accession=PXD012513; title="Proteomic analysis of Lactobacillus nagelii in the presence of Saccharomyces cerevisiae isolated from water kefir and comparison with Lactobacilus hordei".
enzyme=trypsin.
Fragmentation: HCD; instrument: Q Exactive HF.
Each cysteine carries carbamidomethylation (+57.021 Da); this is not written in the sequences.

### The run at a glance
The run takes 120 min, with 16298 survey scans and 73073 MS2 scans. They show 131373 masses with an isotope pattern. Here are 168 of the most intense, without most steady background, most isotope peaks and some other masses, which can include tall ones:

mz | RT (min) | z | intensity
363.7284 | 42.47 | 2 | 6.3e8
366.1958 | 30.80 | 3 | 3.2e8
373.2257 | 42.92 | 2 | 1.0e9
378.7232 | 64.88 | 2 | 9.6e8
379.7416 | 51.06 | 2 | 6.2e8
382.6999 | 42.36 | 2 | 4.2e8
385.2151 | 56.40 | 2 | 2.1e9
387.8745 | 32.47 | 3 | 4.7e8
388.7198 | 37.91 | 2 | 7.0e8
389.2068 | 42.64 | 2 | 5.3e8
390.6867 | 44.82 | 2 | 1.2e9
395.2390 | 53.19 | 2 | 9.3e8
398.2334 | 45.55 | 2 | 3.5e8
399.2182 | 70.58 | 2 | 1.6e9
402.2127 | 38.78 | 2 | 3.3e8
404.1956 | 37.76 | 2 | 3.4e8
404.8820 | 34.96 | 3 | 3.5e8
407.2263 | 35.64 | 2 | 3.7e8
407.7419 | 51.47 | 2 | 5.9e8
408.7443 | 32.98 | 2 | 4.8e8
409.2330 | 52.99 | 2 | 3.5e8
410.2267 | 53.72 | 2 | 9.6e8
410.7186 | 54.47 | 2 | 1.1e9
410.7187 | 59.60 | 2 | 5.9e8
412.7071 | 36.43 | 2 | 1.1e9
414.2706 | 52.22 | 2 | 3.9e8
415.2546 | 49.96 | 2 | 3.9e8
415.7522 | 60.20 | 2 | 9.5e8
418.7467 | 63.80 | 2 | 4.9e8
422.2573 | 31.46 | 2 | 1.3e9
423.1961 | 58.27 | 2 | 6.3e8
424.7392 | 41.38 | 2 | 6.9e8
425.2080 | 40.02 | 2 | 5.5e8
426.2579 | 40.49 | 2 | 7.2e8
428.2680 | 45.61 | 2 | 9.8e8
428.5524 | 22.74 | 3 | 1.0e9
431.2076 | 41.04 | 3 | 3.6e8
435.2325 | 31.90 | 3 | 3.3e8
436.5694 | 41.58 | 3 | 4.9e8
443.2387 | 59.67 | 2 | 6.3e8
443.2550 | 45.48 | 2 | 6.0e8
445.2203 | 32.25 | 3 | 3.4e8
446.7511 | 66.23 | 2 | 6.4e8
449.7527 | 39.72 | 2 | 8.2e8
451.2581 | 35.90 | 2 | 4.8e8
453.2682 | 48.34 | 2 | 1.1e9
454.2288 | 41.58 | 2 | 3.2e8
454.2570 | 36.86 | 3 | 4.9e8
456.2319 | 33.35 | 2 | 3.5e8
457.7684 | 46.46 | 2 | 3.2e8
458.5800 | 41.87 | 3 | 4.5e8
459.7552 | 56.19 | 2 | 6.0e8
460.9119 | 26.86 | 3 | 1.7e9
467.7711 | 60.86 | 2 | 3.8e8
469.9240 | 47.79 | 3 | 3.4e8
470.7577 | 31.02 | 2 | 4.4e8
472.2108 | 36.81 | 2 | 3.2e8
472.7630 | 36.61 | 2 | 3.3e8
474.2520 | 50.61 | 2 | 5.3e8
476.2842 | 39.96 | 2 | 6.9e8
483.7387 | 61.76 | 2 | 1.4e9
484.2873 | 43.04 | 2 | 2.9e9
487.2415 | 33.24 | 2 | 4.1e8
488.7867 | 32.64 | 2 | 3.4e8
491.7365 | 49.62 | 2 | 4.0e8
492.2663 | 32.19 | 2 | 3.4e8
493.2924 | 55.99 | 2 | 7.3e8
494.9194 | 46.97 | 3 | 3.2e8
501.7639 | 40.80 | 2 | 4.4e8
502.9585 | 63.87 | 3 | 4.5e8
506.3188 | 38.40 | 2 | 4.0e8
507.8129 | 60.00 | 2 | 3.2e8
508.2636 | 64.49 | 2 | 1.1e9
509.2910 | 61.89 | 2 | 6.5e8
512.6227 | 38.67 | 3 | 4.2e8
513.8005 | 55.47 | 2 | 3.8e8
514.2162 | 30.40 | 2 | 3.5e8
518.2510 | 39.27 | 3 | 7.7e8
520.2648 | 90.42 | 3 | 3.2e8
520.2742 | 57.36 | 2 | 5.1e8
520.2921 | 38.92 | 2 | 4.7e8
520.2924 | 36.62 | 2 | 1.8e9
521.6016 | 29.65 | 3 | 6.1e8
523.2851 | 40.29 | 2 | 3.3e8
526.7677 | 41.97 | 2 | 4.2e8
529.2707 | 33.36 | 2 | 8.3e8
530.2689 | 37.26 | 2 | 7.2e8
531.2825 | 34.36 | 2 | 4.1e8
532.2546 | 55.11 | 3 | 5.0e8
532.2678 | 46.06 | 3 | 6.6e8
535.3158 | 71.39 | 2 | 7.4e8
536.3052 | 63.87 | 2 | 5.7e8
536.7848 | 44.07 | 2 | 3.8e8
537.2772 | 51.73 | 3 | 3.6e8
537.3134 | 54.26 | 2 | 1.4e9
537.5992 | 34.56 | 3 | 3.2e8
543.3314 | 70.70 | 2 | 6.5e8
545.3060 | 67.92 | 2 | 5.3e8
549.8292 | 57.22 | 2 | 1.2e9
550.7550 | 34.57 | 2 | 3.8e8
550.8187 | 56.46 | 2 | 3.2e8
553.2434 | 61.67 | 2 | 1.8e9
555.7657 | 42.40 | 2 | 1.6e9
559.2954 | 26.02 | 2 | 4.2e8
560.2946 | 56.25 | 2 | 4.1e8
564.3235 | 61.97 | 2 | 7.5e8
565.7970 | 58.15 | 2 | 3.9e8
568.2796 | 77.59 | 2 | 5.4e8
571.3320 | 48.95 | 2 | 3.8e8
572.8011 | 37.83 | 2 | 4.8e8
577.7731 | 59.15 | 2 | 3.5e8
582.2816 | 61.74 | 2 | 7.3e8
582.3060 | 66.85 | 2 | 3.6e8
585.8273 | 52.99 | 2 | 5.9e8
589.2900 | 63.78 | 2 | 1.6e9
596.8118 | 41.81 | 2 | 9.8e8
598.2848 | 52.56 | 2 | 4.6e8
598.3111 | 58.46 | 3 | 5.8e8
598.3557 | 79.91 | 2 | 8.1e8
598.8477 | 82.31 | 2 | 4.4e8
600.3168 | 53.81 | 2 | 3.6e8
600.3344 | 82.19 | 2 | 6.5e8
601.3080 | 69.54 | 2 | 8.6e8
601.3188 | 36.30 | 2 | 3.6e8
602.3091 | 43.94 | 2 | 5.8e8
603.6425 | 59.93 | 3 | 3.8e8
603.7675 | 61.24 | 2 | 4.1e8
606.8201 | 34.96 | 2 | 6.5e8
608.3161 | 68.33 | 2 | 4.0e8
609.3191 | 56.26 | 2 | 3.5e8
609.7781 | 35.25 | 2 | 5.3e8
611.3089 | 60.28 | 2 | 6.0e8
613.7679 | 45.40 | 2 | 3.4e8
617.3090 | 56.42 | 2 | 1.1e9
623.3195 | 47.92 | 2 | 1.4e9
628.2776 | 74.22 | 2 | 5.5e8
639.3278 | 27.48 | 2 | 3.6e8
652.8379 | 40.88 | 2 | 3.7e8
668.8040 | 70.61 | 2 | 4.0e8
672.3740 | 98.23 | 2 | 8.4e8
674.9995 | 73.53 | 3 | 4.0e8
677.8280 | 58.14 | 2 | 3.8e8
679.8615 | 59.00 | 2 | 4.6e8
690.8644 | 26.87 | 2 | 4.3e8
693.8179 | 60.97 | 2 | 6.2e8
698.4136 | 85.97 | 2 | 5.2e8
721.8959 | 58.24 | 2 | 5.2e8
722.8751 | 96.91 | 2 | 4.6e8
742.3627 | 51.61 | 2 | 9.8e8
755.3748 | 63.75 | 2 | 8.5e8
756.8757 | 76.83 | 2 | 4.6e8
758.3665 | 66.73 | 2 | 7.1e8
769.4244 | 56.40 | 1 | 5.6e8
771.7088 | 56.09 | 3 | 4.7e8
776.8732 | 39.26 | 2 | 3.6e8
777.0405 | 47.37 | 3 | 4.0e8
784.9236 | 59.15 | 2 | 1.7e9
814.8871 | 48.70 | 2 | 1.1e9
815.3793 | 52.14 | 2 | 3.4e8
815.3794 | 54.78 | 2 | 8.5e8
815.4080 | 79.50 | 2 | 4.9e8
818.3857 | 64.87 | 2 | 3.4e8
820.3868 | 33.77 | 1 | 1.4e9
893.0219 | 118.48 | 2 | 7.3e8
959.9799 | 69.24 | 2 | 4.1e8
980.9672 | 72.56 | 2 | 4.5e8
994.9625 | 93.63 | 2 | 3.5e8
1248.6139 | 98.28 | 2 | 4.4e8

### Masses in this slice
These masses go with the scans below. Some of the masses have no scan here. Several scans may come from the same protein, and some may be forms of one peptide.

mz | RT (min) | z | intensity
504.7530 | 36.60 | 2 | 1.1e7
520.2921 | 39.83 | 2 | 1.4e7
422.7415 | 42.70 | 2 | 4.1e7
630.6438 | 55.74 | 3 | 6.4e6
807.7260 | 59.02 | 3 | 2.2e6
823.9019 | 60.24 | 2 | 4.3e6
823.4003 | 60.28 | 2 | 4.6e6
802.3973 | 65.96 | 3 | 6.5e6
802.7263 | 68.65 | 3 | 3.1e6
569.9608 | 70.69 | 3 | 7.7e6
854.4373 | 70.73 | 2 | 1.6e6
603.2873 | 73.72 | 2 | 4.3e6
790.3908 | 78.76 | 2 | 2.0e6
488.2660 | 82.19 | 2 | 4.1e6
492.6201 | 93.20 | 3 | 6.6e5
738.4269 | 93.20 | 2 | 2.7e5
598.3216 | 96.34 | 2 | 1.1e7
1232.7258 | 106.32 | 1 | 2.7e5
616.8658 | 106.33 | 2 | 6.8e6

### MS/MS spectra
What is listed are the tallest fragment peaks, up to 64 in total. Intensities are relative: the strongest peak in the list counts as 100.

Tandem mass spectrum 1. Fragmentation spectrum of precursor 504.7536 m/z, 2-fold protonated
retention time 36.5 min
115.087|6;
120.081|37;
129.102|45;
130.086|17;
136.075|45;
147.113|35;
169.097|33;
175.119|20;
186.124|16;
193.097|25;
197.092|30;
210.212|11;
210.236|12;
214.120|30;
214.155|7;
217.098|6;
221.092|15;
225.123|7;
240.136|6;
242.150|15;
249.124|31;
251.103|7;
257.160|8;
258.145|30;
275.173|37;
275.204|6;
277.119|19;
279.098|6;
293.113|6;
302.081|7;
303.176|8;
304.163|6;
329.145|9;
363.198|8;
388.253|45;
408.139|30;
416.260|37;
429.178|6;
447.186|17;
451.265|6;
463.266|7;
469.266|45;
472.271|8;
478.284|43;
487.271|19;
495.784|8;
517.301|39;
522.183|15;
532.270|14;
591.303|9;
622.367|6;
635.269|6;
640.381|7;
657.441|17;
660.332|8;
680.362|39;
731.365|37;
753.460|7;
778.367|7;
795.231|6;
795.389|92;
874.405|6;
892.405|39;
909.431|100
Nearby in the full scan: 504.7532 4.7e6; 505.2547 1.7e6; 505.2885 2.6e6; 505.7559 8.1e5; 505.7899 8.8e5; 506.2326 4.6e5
Match: VNDYELQK
Confidence: high
What each peak is: 129.102 = y1-H2O | 130.086 = y1-NH3 | 136.075 = Y immonium | 147.113 = y1 | 186.124 = a2 | 197.092 = b2-NH3 | 214.120 = b2 | 214.155 = int LQ-CO | 242.150 = int LQ | 251.103 = int DY-CO | 257.160 = y2-H2O | 258.145 = y2-NH3 | 275.173 = y2 | 279.098 = int DY | 293.113 = int YE | 329.145 = b3 | 388.253 = y3 | 408.139 = int DYE | 517.301 = y4 | 522.183 = int NDYE | 680.362 = y5 | 778.367 = y6-NH3 | 795.389 = y6 | 892.405 = y7-NH3 | 909.431 = y7

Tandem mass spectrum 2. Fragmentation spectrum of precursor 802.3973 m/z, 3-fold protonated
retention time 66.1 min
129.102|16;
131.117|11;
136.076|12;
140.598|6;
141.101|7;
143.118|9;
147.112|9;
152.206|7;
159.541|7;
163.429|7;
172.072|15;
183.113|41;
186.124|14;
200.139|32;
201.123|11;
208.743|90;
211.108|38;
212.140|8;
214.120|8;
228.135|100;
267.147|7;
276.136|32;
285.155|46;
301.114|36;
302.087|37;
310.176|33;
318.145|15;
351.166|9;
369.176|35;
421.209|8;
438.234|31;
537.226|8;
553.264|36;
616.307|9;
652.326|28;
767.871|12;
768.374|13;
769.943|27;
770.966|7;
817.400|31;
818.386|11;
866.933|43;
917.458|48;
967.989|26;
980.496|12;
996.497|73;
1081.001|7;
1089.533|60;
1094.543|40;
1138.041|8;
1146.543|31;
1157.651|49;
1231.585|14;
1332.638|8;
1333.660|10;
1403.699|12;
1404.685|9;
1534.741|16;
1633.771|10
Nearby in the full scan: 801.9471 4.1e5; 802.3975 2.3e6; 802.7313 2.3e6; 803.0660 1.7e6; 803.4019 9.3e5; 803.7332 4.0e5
Match: INGEGTTVVMATHNSQIVDQYK
Confidence: high
What each peak is: 129.102 = y1-H2O | 136.076 = Y immonium | 147.112 = y1 | 172.072 = int NG | 183.113 = int TV-H2O | 200.139 = a2 | 201.123 = int TV | 211.108 = b2-NH3 | 228.135 = b2 | 267.147 = b3-H2O | 285.155 = b3 | 301.114 = int NGE | 310.176 = y2 | 421.209 = y3-NH3 | 438.234 = y3 | 553.264 = y4 | 616.307 = y10²⁺ | 652.326 = y5 | 767.871 = y13²⁺ | 768.374 = y13²⁺+i | 817.400 = y14²⁺ | 866.933 = y15²⁺ | 917.458 = y16²⁺ | 967.989 = y17²⁺ | 980.496 = y8 | 996.497 = y18²⁺ | 1081.001 = y20-NH3²⁺ | 1089.533 = y20²⁺ | 1094.543 = y9 | 1138.041 = y21-NH3²⁺ | 1146.543 = y21²⁺ | 1231.585 = y10 | 1332.638 = y11 | 1403.699 = y12 | 1534.741 = y13 | 1633.771 = y14

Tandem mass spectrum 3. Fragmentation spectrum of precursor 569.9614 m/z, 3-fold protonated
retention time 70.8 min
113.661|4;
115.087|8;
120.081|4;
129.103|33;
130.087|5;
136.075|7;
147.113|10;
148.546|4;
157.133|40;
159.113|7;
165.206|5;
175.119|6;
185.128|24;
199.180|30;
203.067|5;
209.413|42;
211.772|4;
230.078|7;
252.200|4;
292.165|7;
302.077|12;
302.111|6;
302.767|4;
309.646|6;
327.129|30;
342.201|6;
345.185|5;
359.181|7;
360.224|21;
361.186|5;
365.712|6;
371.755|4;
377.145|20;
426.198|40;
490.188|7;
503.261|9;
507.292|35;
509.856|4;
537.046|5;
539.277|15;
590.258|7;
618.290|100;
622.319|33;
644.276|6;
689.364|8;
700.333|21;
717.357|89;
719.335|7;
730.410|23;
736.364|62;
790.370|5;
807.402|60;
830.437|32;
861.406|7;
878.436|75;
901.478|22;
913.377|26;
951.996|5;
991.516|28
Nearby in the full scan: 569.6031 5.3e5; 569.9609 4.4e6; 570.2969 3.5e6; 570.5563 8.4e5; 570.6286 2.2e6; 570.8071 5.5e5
Match: KYPNDVLAANDFNVK
Confidence: high
What each peak is: 120.081 = F immonium | 129.103 = y1-H2O | 130.087 = y1-NH3 | 136.075 = Y immonium | 147.113 = y1 | 157.133 = int LA-CO | 185.128 = int LA | 230.078 = int ND | 292.165 = b2 | 309.646 = b5²⁺ | 327.129 = int PND | 359.181 = b6²⁺ | 360.224 = y3 | 361.186 = int FNV | 377.145 = int NDF | 426.198 = int PNDV | 503.261 = b4 | 507.292 = y4 | 618.290 = b5 | 622.319 = y5 | 689.364 = a6 | 700.333 = b6-NH3 | 717.357 = b6 | 719.335 = y6-NH3 | 736.364 = y6 | 790.370 = y7-NH3 | 807.402 = y7 | 830.437 = b7 | 861.406 = y8-NH3 | 878.436 = y8 | 901.478 = b8 | 991.516 = y9

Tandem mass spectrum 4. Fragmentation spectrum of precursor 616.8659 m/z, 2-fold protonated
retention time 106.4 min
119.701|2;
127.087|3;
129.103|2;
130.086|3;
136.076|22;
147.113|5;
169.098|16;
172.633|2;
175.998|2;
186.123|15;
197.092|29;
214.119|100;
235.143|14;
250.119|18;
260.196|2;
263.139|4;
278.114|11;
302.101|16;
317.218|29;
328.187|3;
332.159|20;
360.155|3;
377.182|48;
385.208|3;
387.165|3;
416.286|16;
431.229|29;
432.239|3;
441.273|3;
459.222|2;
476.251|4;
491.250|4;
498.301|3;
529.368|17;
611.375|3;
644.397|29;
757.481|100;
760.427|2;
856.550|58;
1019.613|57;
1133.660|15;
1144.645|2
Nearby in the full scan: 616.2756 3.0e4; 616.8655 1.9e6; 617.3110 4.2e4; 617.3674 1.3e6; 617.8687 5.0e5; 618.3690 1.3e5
Match: VNYVLDLVGLK
Confidence: high
What each peak is: 129.103 = y1-H2O | 130.086 = y1-NH3 | 136.076 = Y immonium | 147.113 = y1 | 186.123 = a2 | 197.092 = b2-NH3 | 214.119 = b2 | 235.143 = int YV-CO | 250.119 = int NY-CO | 260.196 = y2 | 263.139 = int YV | 278.114 = int NY | 317.218 = y3 | 328.187 = int VLD | 360.155 = b3-NH3 | 377.182 = b3 | 385.208 = int DLVG | 416.286 = y4 | 441.273 = int VLDL | 459.222 = b4-NH3 | 476.251 = b4 | 491.250 = int YVLD | 529.368 = y5 | 644.397 = y6 | 757.481 = y7 | 856.550 = y8 | 1019.613 = y9 | 1133.660 = y10

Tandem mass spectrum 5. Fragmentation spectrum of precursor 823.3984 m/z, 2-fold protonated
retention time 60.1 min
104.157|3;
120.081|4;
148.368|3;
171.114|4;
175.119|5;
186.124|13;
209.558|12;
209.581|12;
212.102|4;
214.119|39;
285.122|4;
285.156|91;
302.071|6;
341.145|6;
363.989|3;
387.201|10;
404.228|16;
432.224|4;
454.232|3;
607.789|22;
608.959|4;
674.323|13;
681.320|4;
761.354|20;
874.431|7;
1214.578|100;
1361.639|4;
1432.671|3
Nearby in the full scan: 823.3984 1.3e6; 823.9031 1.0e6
Match: VNAFPNELSGGEQQR
Confidence: high
What each peak is: 120.081 = F immonium | 175.119 = y1 | 186.124 = a2 | 212.102 = int PN | 214.119 = b2 | 285.156 = b3 | 341.145 = int PNE | 404.228 = a4 | 432.224 = b4 | 454.232 = int PNEL | 607.789 = y11²⁺ | 674.323 = y6 | 681.320 = y12²⁺ | 761.354 = y7 | 874.431 = y8 | 1214.578 = y11 | 1361.639 = y12 | 1432.671 = y13

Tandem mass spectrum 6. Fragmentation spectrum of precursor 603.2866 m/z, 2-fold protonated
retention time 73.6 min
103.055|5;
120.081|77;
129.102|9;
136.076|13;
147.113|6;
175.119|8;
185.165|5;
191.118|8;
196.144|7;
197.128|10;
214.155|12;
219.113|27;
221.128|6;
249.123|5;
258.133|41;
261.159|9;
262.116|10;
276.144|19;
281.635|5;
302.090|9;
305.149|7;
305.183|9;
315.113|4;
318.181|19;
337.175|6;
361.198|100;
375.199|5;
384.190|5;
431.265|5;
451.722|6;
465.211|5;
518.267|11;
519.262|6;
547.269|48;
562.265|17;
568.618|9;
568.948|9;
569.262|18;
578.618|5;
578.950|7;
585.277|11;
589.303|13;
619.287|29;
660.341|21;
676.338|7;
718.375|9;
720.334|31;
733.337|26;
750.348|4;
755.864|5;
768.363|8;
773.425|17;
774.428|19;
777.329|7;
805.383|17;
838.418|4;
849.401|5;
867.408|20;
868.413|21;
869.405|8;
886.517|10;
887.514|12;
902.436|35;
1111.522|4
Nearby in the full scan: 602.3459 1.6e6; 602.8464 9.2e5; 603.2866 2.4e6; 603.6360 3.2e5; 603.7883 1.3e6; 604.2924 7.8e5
Match: QLDMVDDLEK
Confidence: fairly high
What each peak is: 129.102 = y1-H2O | 147.113 = y1 | 214.155 = a2 | 619.287 = y5 | 718.375 = y6 | 849.401 = y7
Likely also present: FAVILAAGQGTR/2 at m/z 602.34, with 175.119 = y1 | 219.113 = b2 | 318.181 = b3 | 431.265 = b4 | 518.267 = y5 | 589.303 = y6 | 660.341 = y7 | 773.425 = y8

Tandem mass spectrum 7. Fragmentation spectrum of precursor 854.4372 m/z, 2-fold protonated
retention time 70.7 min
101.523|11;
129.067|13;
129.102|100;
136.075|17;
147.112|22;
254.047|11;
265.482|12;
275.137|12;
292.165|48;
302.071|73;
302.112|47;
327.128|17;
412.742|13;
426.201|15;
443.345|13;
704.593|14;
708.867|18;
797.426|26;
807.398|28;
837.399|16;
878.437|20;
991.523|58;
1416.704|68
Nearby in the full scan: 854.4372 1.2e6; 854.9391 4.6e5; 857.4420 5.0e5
The same neutral mass as scan 3, at another charge and at about the same time. The peaks in common include that scan's b2, y1, y7, y8 and y9.
Match: KYPNDVLAANDFNVK
Confidence: fairly high
What each peak is: 129.102 = y1-H2O | 136.075 = Y immonium | 147.112 = y1 | 275.137 = b2-NH3 | 292.165 = b2 | 327.128 = int PND | 426.201 = int PNDV | 708.867 = y13²⁺ | 807.398 = y7 | 878.437 = y8 | 991.523 = y9 | 1416.704 = y13

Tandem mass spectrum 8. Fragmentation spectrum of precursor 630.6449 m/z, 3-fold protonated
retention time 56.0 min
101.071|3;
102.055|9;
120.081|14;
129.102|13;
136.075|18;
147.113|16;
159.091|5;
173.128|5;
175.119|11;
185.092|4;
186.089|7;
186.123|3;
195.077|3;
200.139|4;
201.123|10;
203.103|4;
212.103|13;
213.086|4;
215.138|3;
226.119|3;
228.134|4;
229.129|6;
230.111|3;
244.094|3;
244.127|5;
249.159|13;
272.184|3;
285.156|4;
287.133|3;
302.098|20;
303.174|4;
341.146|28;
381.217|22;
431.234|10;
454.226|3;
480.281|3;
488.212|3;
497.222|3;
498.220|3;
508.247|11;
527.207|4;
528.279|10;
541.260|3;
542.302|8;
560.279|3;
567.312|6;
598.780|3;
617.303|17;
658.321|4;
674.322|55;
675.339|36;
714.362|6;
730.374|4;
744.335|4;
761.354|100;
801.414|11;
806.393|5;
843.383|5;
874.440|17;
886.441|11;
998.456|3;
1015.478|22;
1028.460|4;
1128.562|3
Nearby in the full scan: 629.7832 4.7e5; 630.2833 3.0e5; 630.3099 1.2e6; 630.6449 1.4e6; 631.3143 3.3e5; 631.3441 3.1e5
Match: DKVNAFPNELSGGEQQR selected as M+1
Confidence: high
What each peak is: 101.071 = Q immonium | 102.055 = E immonium | 120.081 = F immonium | 173.128 = int LS-CO | 175.119 = y1 | 186.089 = int NA | 201.123 = int LS | 212.103 = int PN | 226.119 = b2-H2O | 244.094 = int NE | 244.127 = b2 | 285.156 = int VNA | 303.174 = y2 | 341.146 = int PNE | 431.234 = y3 | 488.212 = int FPNE | 508.247 = b9²⁺ | 528.279 = b5 | 541.260 = int PNELS | 560.279 = y4 | 598.780 = y11-H2O²⁺ | 617.303 = y5 | 658.321 = b6-NH3 | 674.322 = y6 | 675.339 = b6 | 744.335 = y7-NH3 | 761.354 = y7 | 874.440 = y8 | 886.441 = b8 | 998.456 = b9-NH3 | 1015.478 = b9 | 1128.562 = b10

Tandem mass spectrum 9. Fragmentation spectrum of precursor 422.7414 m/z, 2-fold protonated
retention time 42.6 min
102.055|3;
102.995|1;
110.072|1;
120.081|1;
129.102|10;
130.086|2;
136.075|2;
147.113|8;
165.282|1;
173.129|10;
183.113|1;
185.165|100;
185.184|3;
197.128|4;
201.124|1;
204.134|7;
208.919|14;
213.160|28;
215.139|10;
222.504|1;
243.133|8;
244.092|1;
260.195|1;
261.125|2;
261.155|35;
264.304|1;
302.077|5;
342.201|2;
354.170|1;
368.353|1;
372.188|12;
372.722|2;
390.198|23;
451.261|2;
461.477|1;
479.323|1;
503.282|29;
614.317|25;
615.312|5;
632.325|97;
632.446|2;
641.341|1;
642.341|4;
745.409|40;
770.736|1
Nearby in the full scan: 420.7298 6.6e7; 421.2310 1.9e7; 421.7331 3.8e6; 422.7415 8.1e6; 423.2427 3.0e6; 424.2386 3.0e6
Match: VLEIEGGK
Confidence: high
What each peak is: 102.055 = E immonium | 129.102 = y1-H2O | 130.086 = y1-NH3 | 147.113 = y1 | 185.165 = a2 | 204.134 = y2 | 213.160 = b2 | 215.139 = int LE-CO | 243.133 = int LE | 244.092 = int EGG | 261.155 = y3 | 342.201 = b3 | 372.188 = y4-H2O | 390.198 = y4 | 503.282 = y5 | 614.317 = y6-H2O | 632.325 = y6 | 745.409 = y7

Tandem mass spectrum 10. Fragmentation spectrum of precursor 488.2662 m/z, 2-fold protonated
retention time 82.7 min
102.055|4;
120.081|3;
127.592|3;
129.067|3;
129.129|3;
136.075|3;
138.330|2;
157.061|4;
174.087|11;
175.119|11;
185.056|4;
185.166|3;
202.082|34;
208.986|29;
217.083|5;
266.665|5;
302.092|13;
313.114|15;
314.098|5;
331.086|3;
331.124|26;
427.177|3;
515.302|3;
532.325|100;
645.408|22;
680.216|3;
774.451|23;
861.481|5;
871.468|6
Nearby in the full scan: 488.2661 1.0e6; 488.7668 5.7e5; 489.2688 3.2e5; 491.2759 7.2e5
Match: NSEIPFLR
Confidence: high
What each peak is: 102.055 = E immonium | 120.081 = F immonium | 174.087 = a2 | 175.119 = y1 | 185.056 = b2-NH3 | 202.082 = b2 | 217.083 = int SE | 266.665 = y4²⁺ | 313.114 = b3-H2O | 314.098 = b3-NH3 | 331.124 = b3 | 427.177 = b4-NH3 | 515.302 = y4-NH3 | 532.325 = y4 | 645.408 = y5 | 774.451 = y6 | 861.481 = y7

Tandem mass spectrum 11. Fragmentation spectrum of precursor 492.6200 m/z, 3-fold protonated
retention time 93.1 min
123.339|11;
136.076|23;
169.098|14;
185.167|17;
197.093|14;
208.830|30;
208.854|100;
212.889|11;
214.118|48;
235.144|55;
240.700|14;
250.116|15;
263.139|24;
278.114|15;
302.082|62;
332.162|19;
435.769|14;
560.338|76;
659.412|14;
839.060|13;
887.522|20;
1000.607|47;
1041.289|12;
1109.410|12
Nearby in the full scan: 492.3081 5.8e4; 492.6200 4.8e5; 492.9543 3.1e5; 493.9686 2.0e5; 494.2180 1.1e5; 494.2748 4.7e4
Compared with scan 4, this peptide measures about 243.12 Da heavier. The peaks in common include scan 4's b2. Moved by the same mass: scan 4's y3 to 560.338 (y5 here), y4 to 659.412 (y6 here), y6 to 887.522 (y8 here), y7 to 1000.607 (y9 here).
Match: VNYVLDLVGLKDK
Confidence: fairly high
What each peak is: 136.076 = Y immonium | 197.093 = b2-NH3 | 214.118 = b2 | 560.338 = y5 | 659.412 = y6 | 887.522 = y8 | 1000.607 = y9

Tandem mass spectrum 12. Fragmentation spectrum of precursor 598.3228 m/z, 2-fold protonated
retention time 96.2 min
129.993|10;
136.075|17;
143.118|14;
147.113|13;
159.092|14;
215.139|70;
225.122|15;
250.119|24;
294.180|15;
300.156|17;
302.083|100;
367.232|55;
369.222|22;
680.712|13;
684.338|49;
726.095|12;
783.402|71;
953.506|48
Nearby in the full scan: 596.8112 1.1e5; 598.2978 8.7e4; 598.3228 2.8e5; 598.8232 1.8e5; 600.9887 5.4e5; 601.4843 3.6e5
Match: ELGIVFQDFK
Confidence: high
What each peak is: 147.113 = y1 | 215.139 = a2 | 225.122 = b2-H2O | 294.180 = y2 | 300.156 = b3 | 684.338 = y5 | 783.402 = y6 | 953.506 = y8

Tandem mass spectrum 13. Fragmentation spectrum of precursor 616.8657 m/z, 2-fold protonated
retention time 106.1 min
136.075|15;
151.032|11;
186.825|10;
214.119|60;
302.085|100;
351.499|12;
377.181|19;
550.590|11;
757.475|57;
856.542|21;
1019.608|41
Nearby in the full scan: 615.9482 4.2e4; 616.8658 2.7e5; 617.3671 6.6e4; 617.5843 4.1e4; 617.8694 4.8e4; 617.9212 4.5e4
The same precursor as scan 4 and at about the same time. Shared peaks include scan 4's b2, b3, y7, y8 and y9.
Match: VNYVLDLVGLK
Confidence: fairly high
What each peak is: 136.075 = Y immonium | 214.119 = b2 | 377.181 = b3 | 757.475 = y7 | 856.542 = y8 | 1019.608 = y9

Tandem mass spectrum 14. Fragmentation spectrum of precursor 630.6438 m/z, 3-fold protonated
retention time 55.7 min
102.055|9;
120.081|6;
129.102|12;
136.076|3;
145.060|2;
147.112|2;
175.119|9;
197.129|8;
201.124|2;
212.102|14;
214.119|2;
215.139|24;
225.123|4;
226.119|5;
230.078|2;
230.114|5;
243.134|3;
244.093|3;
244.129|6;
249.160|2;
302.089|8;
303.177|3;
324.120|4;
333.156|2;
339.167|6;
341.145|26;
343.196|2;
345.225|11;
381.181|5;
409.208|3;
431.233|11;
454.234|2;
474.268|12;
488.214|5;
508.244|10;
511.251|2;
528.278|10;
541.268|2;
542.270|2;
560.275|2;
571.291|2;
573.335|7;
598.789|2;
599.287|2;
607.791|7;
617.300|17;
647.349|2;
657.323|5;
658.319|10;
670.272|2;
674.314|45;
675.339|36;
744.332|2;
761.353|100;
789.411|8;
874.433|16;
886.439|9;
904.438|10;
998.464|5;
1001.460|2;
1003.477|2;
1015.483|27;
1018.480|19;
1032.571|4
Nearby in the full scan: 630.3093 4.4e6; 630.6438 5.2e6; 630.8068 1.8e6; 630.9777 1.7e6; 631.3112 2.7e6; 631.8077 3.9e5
Match: DKVNAFPNELSGGEQQR selected as M+1
Confidence: high
What each peak is: 102.055 = E immonium | 120.081 = F immonium | 145.060 = int SG | 175.119 = y1 | 201.124 = int LS | 212.102 = int PN | 214.119 = int VN | 215.139 = int EL-CO | 225.123 = int EL-H2O | 226.119 = b2-H2O | 243.134 = int EL | 244.093 = int NE | 244.129 = b2 | 303.177 = y2 | 333.156 = int NAF | 341.145 = int PNE | 343.196 = b3 | 381.181 = y7²⁺ | 431.233 = y3 | 488.214 = int FPNE | 508.244 = b9²⁺ | 511.251 = b5-NH3 | 528.278 = b5 | 542.270 = y4-H2O | 560.275 = y4 | 598.789 = y11-H2O²⁺ | 599.287 = y5-H2O | 607.791 = y11²⁺ | 617.300 = y5 | 647.349 = a6 | 658.319 = b6-NH3 | 674.314 = y6 | 675.339 = b6 | 744.332 = y7-NH3 | 761.353 = y7 | 874.433 = y8 | 886.439 = b8 | 998.464 = b9-NH3 | 1003.477 = y9 | 1015.483 = b9

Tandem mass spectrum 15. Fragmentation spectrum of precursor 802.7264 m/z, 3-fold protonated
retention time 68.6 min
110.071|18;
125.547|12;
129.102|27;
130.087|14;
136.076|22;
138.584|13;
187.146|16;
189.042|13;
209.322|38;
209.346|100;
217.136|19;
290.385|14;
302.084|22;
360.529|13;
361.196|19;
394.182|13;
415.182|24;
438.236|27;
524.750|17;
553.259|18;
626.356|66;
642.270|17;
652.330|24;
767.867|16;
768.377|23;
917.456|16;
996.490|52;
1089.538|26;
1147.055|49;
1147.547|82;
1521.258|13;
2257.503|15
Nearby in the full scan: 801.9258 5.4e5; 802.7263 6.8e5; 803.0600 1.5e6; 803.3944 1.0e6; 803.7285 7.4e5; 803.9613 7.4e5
Relative to scan 2, this peptide measures about 0.99 Da heavier. Shared peaks include scan 2's y3, y4, y5, y13²⁺, y16²⁺, y18²⁺ and y20²⁺. Shifted by that mass, divided by the ion's charge: scan 2's y21²⁺ to 1147.055.
Match: IN[Deamidated]GEGTTVVMATHNSQIVDQYK
Confidence: fairly high
What each peak is: 110.071 = H immonium | 129.102 = y1-H2O | 130.087 = y1-NH3 | 136.076 = Y immonium | 415.182 = b4 | 438.236 = y3 | 553.259 = y4 | 652.330 = y5 | 767.867 = y13²⁺ | 917.456 = y16²⁺ | 996.490 = y18²⁺ | 1089.538 = y20²⁺ | 1147.055 = y21²⁺ | 1147.547 = y21²⁺+i

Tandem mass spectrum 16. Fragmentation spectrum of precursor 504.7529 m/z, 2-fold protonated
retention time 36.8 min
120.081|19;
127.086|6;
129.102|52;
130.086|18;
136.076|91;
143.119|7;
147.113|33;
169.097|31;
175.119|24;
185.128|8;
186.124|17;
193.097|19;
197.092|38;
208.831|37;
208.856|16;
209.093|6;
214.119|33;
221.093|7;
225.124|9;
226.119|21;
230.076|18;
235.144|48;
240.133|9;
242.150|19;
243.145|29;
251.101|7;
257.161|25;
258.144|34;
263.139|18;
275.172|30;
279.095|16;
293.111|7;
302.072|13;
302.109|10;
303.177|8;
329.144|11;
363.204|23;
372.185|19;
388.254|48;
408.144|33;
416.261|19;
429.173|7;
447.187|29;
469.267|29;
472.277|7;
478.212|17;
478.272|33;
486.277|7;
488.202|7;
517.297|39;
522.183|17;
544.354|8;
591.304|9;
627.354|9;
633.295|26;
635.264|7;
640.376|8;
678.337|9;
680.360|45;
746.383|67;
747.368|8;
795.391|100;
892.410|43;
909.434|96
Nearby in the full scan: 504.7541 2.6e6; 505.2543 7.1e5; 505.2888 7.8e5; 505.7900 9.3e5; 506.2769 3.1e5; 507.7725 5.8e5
The same precursor as scan 1 and at about the same time. The peaks in common include scan 1's b3, y1, y2, y3, y4, y5, y6 and y7.
Match: VNDYELQK
Confidence: high
What each peak is: 129.102 = y1-H2O | 130.086 = y1-NH3 | 136.076 = Y immonium | 147.113 = y1 | 186.124 = a2 | 197.092 = b2-NH3 | 214.119 = b2 | 230.076 = int ND | 242.150 = int LQ | 251.101 = int DY-CO | 257.161 = y2-H2O | 258.144 = y2-NH3 | 275.172 = y2 | 279.095 = int DY | 293.111 = int YE | 329.144 = b3 | 388.254 = y3 | 517.297 = y4 | 522.183 = int NDYE | 680.360 = y5 | 795.391 = y6 | 892.410 = y7-NH3 | 909.434 = y7

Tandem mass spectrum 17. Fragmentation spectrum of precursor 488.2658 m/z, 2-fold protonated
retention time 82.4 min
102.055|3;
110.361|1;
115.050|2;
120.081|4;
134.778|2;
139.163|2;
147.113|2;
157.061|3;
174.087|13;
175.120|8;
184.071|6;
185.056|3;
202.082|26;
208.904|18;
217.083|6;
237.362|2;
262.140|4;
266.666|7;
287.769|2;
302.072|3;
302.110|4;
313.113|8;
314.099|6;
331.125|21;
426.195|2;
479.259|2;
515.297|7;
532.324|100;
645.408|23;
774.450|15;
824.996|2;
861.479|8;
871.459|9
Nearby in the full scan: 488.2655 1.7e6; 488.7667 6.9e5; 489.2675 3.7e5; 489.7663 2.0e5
The same precursor as scan 10 and at about the same time. Shared peaks include that scan's b2, b3, y1, y4, y4²⁺, y5, y6 and y7.
Match: NSEIPFLR
Confidence: high
What each peak is: 102.055 = E immonium | 120.081 = F immonium | 174.087 = a2 | 175.120 = y1 | 184.071 = b2-H2O | 185.056 = b2-NH3 | 202.082 = b2 | 217.083 = int SE | 266.666 = y4²⁺ | 313.113 = b3-H2O | 314.099 = b3-NH3 | 331.125 = b3 | 426.195 = b4-H2O | 479.259 = parent-H2O²⁺ | 515.297 = y4-NH3 | 532.324 = y4 | 645.408 = y5 | 774.450 = y6 | 861.479 = y7

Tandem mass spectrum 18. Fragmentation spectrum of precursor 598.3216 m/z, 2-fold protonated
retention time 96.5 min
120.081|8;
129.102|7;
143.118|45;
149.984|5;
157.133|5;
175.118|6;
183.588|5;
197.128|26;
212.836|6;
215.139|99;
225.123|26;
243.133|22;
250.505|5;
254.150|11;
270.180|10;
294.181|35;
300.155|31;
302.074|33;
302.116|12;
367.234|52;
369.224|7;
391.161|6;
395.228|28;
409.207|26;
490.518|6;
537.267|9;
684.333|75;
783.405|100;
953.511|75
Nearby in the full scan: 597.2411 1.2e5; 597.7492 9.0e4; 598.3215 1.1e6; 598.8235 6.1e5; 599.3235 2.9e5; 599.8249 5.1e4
Same precursor as scan 12 and at about the same time. Shared peaks include scan 12's b3, y2, y5, y6 and y8.
Match: ELGIVFQDFK
Confidence: high
What each peak is: 120.081 = F immonium | 129.102 = y1-H2O | 215.139 = a2 | 225.123 = b2-H2O | 243.133 = b2 | 270.180 = int GIV | 294.181 = y2 | 300.155 = b3 | 391.161 = int FQD | 395.228 = b4-H2O | 409.207 = y3 | 537.267 = y4 | 684.333 = y5 | 783.405 = y6 | 953.511 = y8

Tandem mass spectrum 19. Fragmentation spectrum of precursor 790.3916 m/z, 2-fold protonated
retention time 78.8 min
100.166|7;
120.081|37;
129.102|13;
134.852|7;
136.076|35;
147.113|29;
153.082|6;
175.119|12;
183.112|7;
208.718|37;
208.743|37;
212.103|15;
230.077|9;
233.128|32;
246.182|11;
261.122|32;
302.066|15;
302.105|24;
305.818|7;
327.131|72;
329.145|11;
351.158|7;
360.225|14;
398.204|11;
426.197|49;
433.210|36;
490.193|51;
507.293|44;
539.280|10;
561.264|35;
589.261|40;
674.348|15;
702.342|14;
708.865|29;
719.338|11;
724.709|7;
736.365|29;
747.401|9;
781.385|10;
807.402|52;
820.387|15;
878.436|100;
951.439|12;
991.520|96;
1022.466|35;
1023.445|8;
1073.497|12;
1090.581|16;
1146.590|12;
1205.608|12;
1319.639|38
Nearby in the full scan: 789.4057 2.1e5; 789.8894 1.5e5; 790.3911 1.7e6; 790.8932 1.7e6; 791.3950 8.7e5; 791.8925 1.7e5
Compared with scan 7, the neutral mass is about 128.09 Da lighter. Shared peaks include scan 7's y1, y7, y8, y9 and y13²⁺.
Match: YPNDVLAANDFNVK
Confidence: high
What each peak is: 120.081 = F immonium | 129.102 = y1-H2O | 136.076 = Y immonium | 147.113 = y1 | 212.103 = int PN | 230.077 = int ND | 233.128 = a2 | 246.182 = y2 | 261.122 = b2 | 327.131 = int PND | 329.145 = int NDV | 360.225 = y3 | 426.197 = int PNDV | 490.193 = b4 | 507.293 = y4 | 539.280 = int PNDVL | 561.264 = a5 | 589.261 = b5 | 674.348 = a6 | 702.342 = b6 | 708.865 = y13²⁺ | 719.338 = y6-NH3 | 736.365 = y6 | 781.385 = parent-H2O²⁺ | 807.402 = y7 | 878.436 = y8 | 991.520 = y9 | 1073.497 = b10 | 1090.581 = y10 | 1205.608 = y11 | 1319.639 = y12

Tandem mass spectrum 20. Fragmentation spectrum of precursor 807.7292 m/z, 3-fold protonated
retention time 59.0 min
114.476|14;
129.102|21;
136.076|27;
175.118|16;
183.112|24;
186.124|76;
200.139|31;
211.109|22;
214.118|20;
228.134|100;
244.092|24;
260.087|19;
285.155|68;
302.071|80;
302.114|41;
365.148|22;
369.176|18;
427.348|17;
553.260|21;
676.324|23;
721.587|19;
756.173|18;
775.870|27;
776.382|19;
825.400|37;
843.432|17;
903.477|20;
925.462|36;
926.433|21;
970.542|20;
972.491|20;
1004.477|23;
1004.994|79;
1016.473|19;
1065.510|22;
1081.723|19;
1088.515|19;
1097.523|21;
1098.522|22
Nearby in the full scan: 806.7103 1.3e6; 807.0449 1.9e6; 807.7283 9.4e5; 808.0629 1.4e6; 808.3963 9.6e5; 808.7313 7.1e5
Compared with scan 2, this peptide measures about 16.00 Da heavier. Recurring here: that scan's b2, b3 and y4. Moved by the same mass, divided by the ion's charge: scan 2's y13²⁺ to 775.870, y14²⁺ to 825.400, y16²⁺ to 925.462, y20²⁺ to 1097.523.
Match: INGEGTTVVM[Oxidation]ATHNSQIVDQYK
Confidence: fairly high
What each peak is: 129.102 = y1-H2O | 136.076 = Y immonium | 200.139 = a2 | 211.109 = b2-NH3 | 228.134 = b2 | 244.092 = int GEG | 285.155 = b3 | 553.260 = y4 | 775.870 = y13²⁺ | 825.400 = y14²⁺ | 925.462 = y16²⁺ | 1088.515 = y20-H2O²⁺ | 1097.523 = y20²⁺

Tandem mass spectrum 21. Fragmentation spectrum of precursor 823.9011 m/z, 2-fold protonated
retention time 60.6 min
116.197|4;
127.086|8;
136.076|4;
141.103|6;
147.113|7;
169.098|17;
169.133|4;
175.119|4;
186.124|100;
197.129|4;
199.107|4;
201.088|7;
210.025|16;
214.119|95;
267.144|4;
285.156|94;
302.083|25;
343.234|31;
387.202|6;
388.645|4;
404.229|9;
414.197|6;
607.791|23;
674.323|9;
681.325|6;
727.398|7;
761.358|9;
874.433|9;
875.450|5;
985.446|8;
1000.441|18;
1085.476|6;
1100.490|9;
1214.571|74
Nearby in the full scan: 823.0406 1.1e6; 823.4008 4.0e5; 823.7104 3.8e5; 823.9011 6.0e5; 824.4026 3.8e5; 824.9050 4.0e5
Match: VNAFPNELSGGEQQR selected as M+1
Confidence: high
What each peak is: 175.119 = y1 | 186.124 = a2 | 214.119 = b2 | 267.144 = b3-H2O | 285.156 = b3 | 607.791 = y11²⁺ | 674.323 = y6 | 681.325 = y12²⁺ | 761.358 = y7 | 874.433 = y8 | 1100.490 = y10-NH3 | 1214.571 = y11

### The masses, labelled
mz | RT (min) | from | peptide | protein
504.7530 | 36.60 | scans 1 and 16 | VNDYELQK | ftsE
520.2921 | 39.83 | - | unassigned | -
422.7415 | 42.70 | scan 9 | VLEIEGGK | ftsE
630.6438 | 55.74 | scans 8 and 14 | DKVNAFPNELSGGEQQR selected as M+1 | ftsE
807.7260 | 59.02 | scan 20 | INGEGTTVVM[Oxidation]ATHNSQIVDQYK | ftsE
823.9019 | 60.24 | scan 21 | VNAFPNELSGGEQQR selected as M+1 | ftsE
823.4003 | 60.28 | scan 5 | VNAFPNELSGGEQQR | ftsE
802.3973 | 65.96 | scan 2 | INGEGTTVVMATHNSQIVDQYK | ftsE
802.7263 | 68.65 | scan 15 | IN[Deamidated]GEGTTVVMATHNSQIVDQYK | ftsE
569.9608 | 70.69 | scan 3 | KYPNDVLAANDFNVK | ftsE
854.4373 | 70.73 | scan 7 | KYPNDVLAANDFNVK | ftsE
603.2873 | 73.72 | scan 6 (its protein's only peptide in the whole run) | QLDMVDDLEK | YOR389W (or a close relative) (rests on one peptide)
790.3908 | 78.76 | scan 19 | YPNDVLAANDFNVK | ftsE
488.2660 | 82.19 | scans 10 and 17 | NSEIPFLR | ftsE
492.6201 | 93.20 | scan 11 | VNYVLDLVGLKDK | ftsE
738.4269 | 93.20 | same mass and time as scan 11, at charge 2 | VNYVLDLVGLKDK | ftsE
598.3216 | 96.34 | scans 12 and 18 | ELGIVFQDFK | ftsE
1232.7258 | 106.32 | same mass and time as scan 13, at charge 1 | VNYVLDLVGLK | ftsE
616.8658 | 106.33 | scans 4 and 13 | VNYVLDLVGLK | ftsE

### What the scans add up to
- Scans 1, 2, 3, 4, 5, 7, 8, 9, 10, 11, 12, 13, 14, 15, 16, 17, 18, 19, 20 and 21: 11 peptides of Cell division ATP-binding protein FtsE (ftsE, A0A3S6QMU9, Liquorilactobacillus hordei). These scans cover residues 10-24, 61-68, 71-78, 80-89, 118-145, 183-204 and 207-214 of its 229 residues.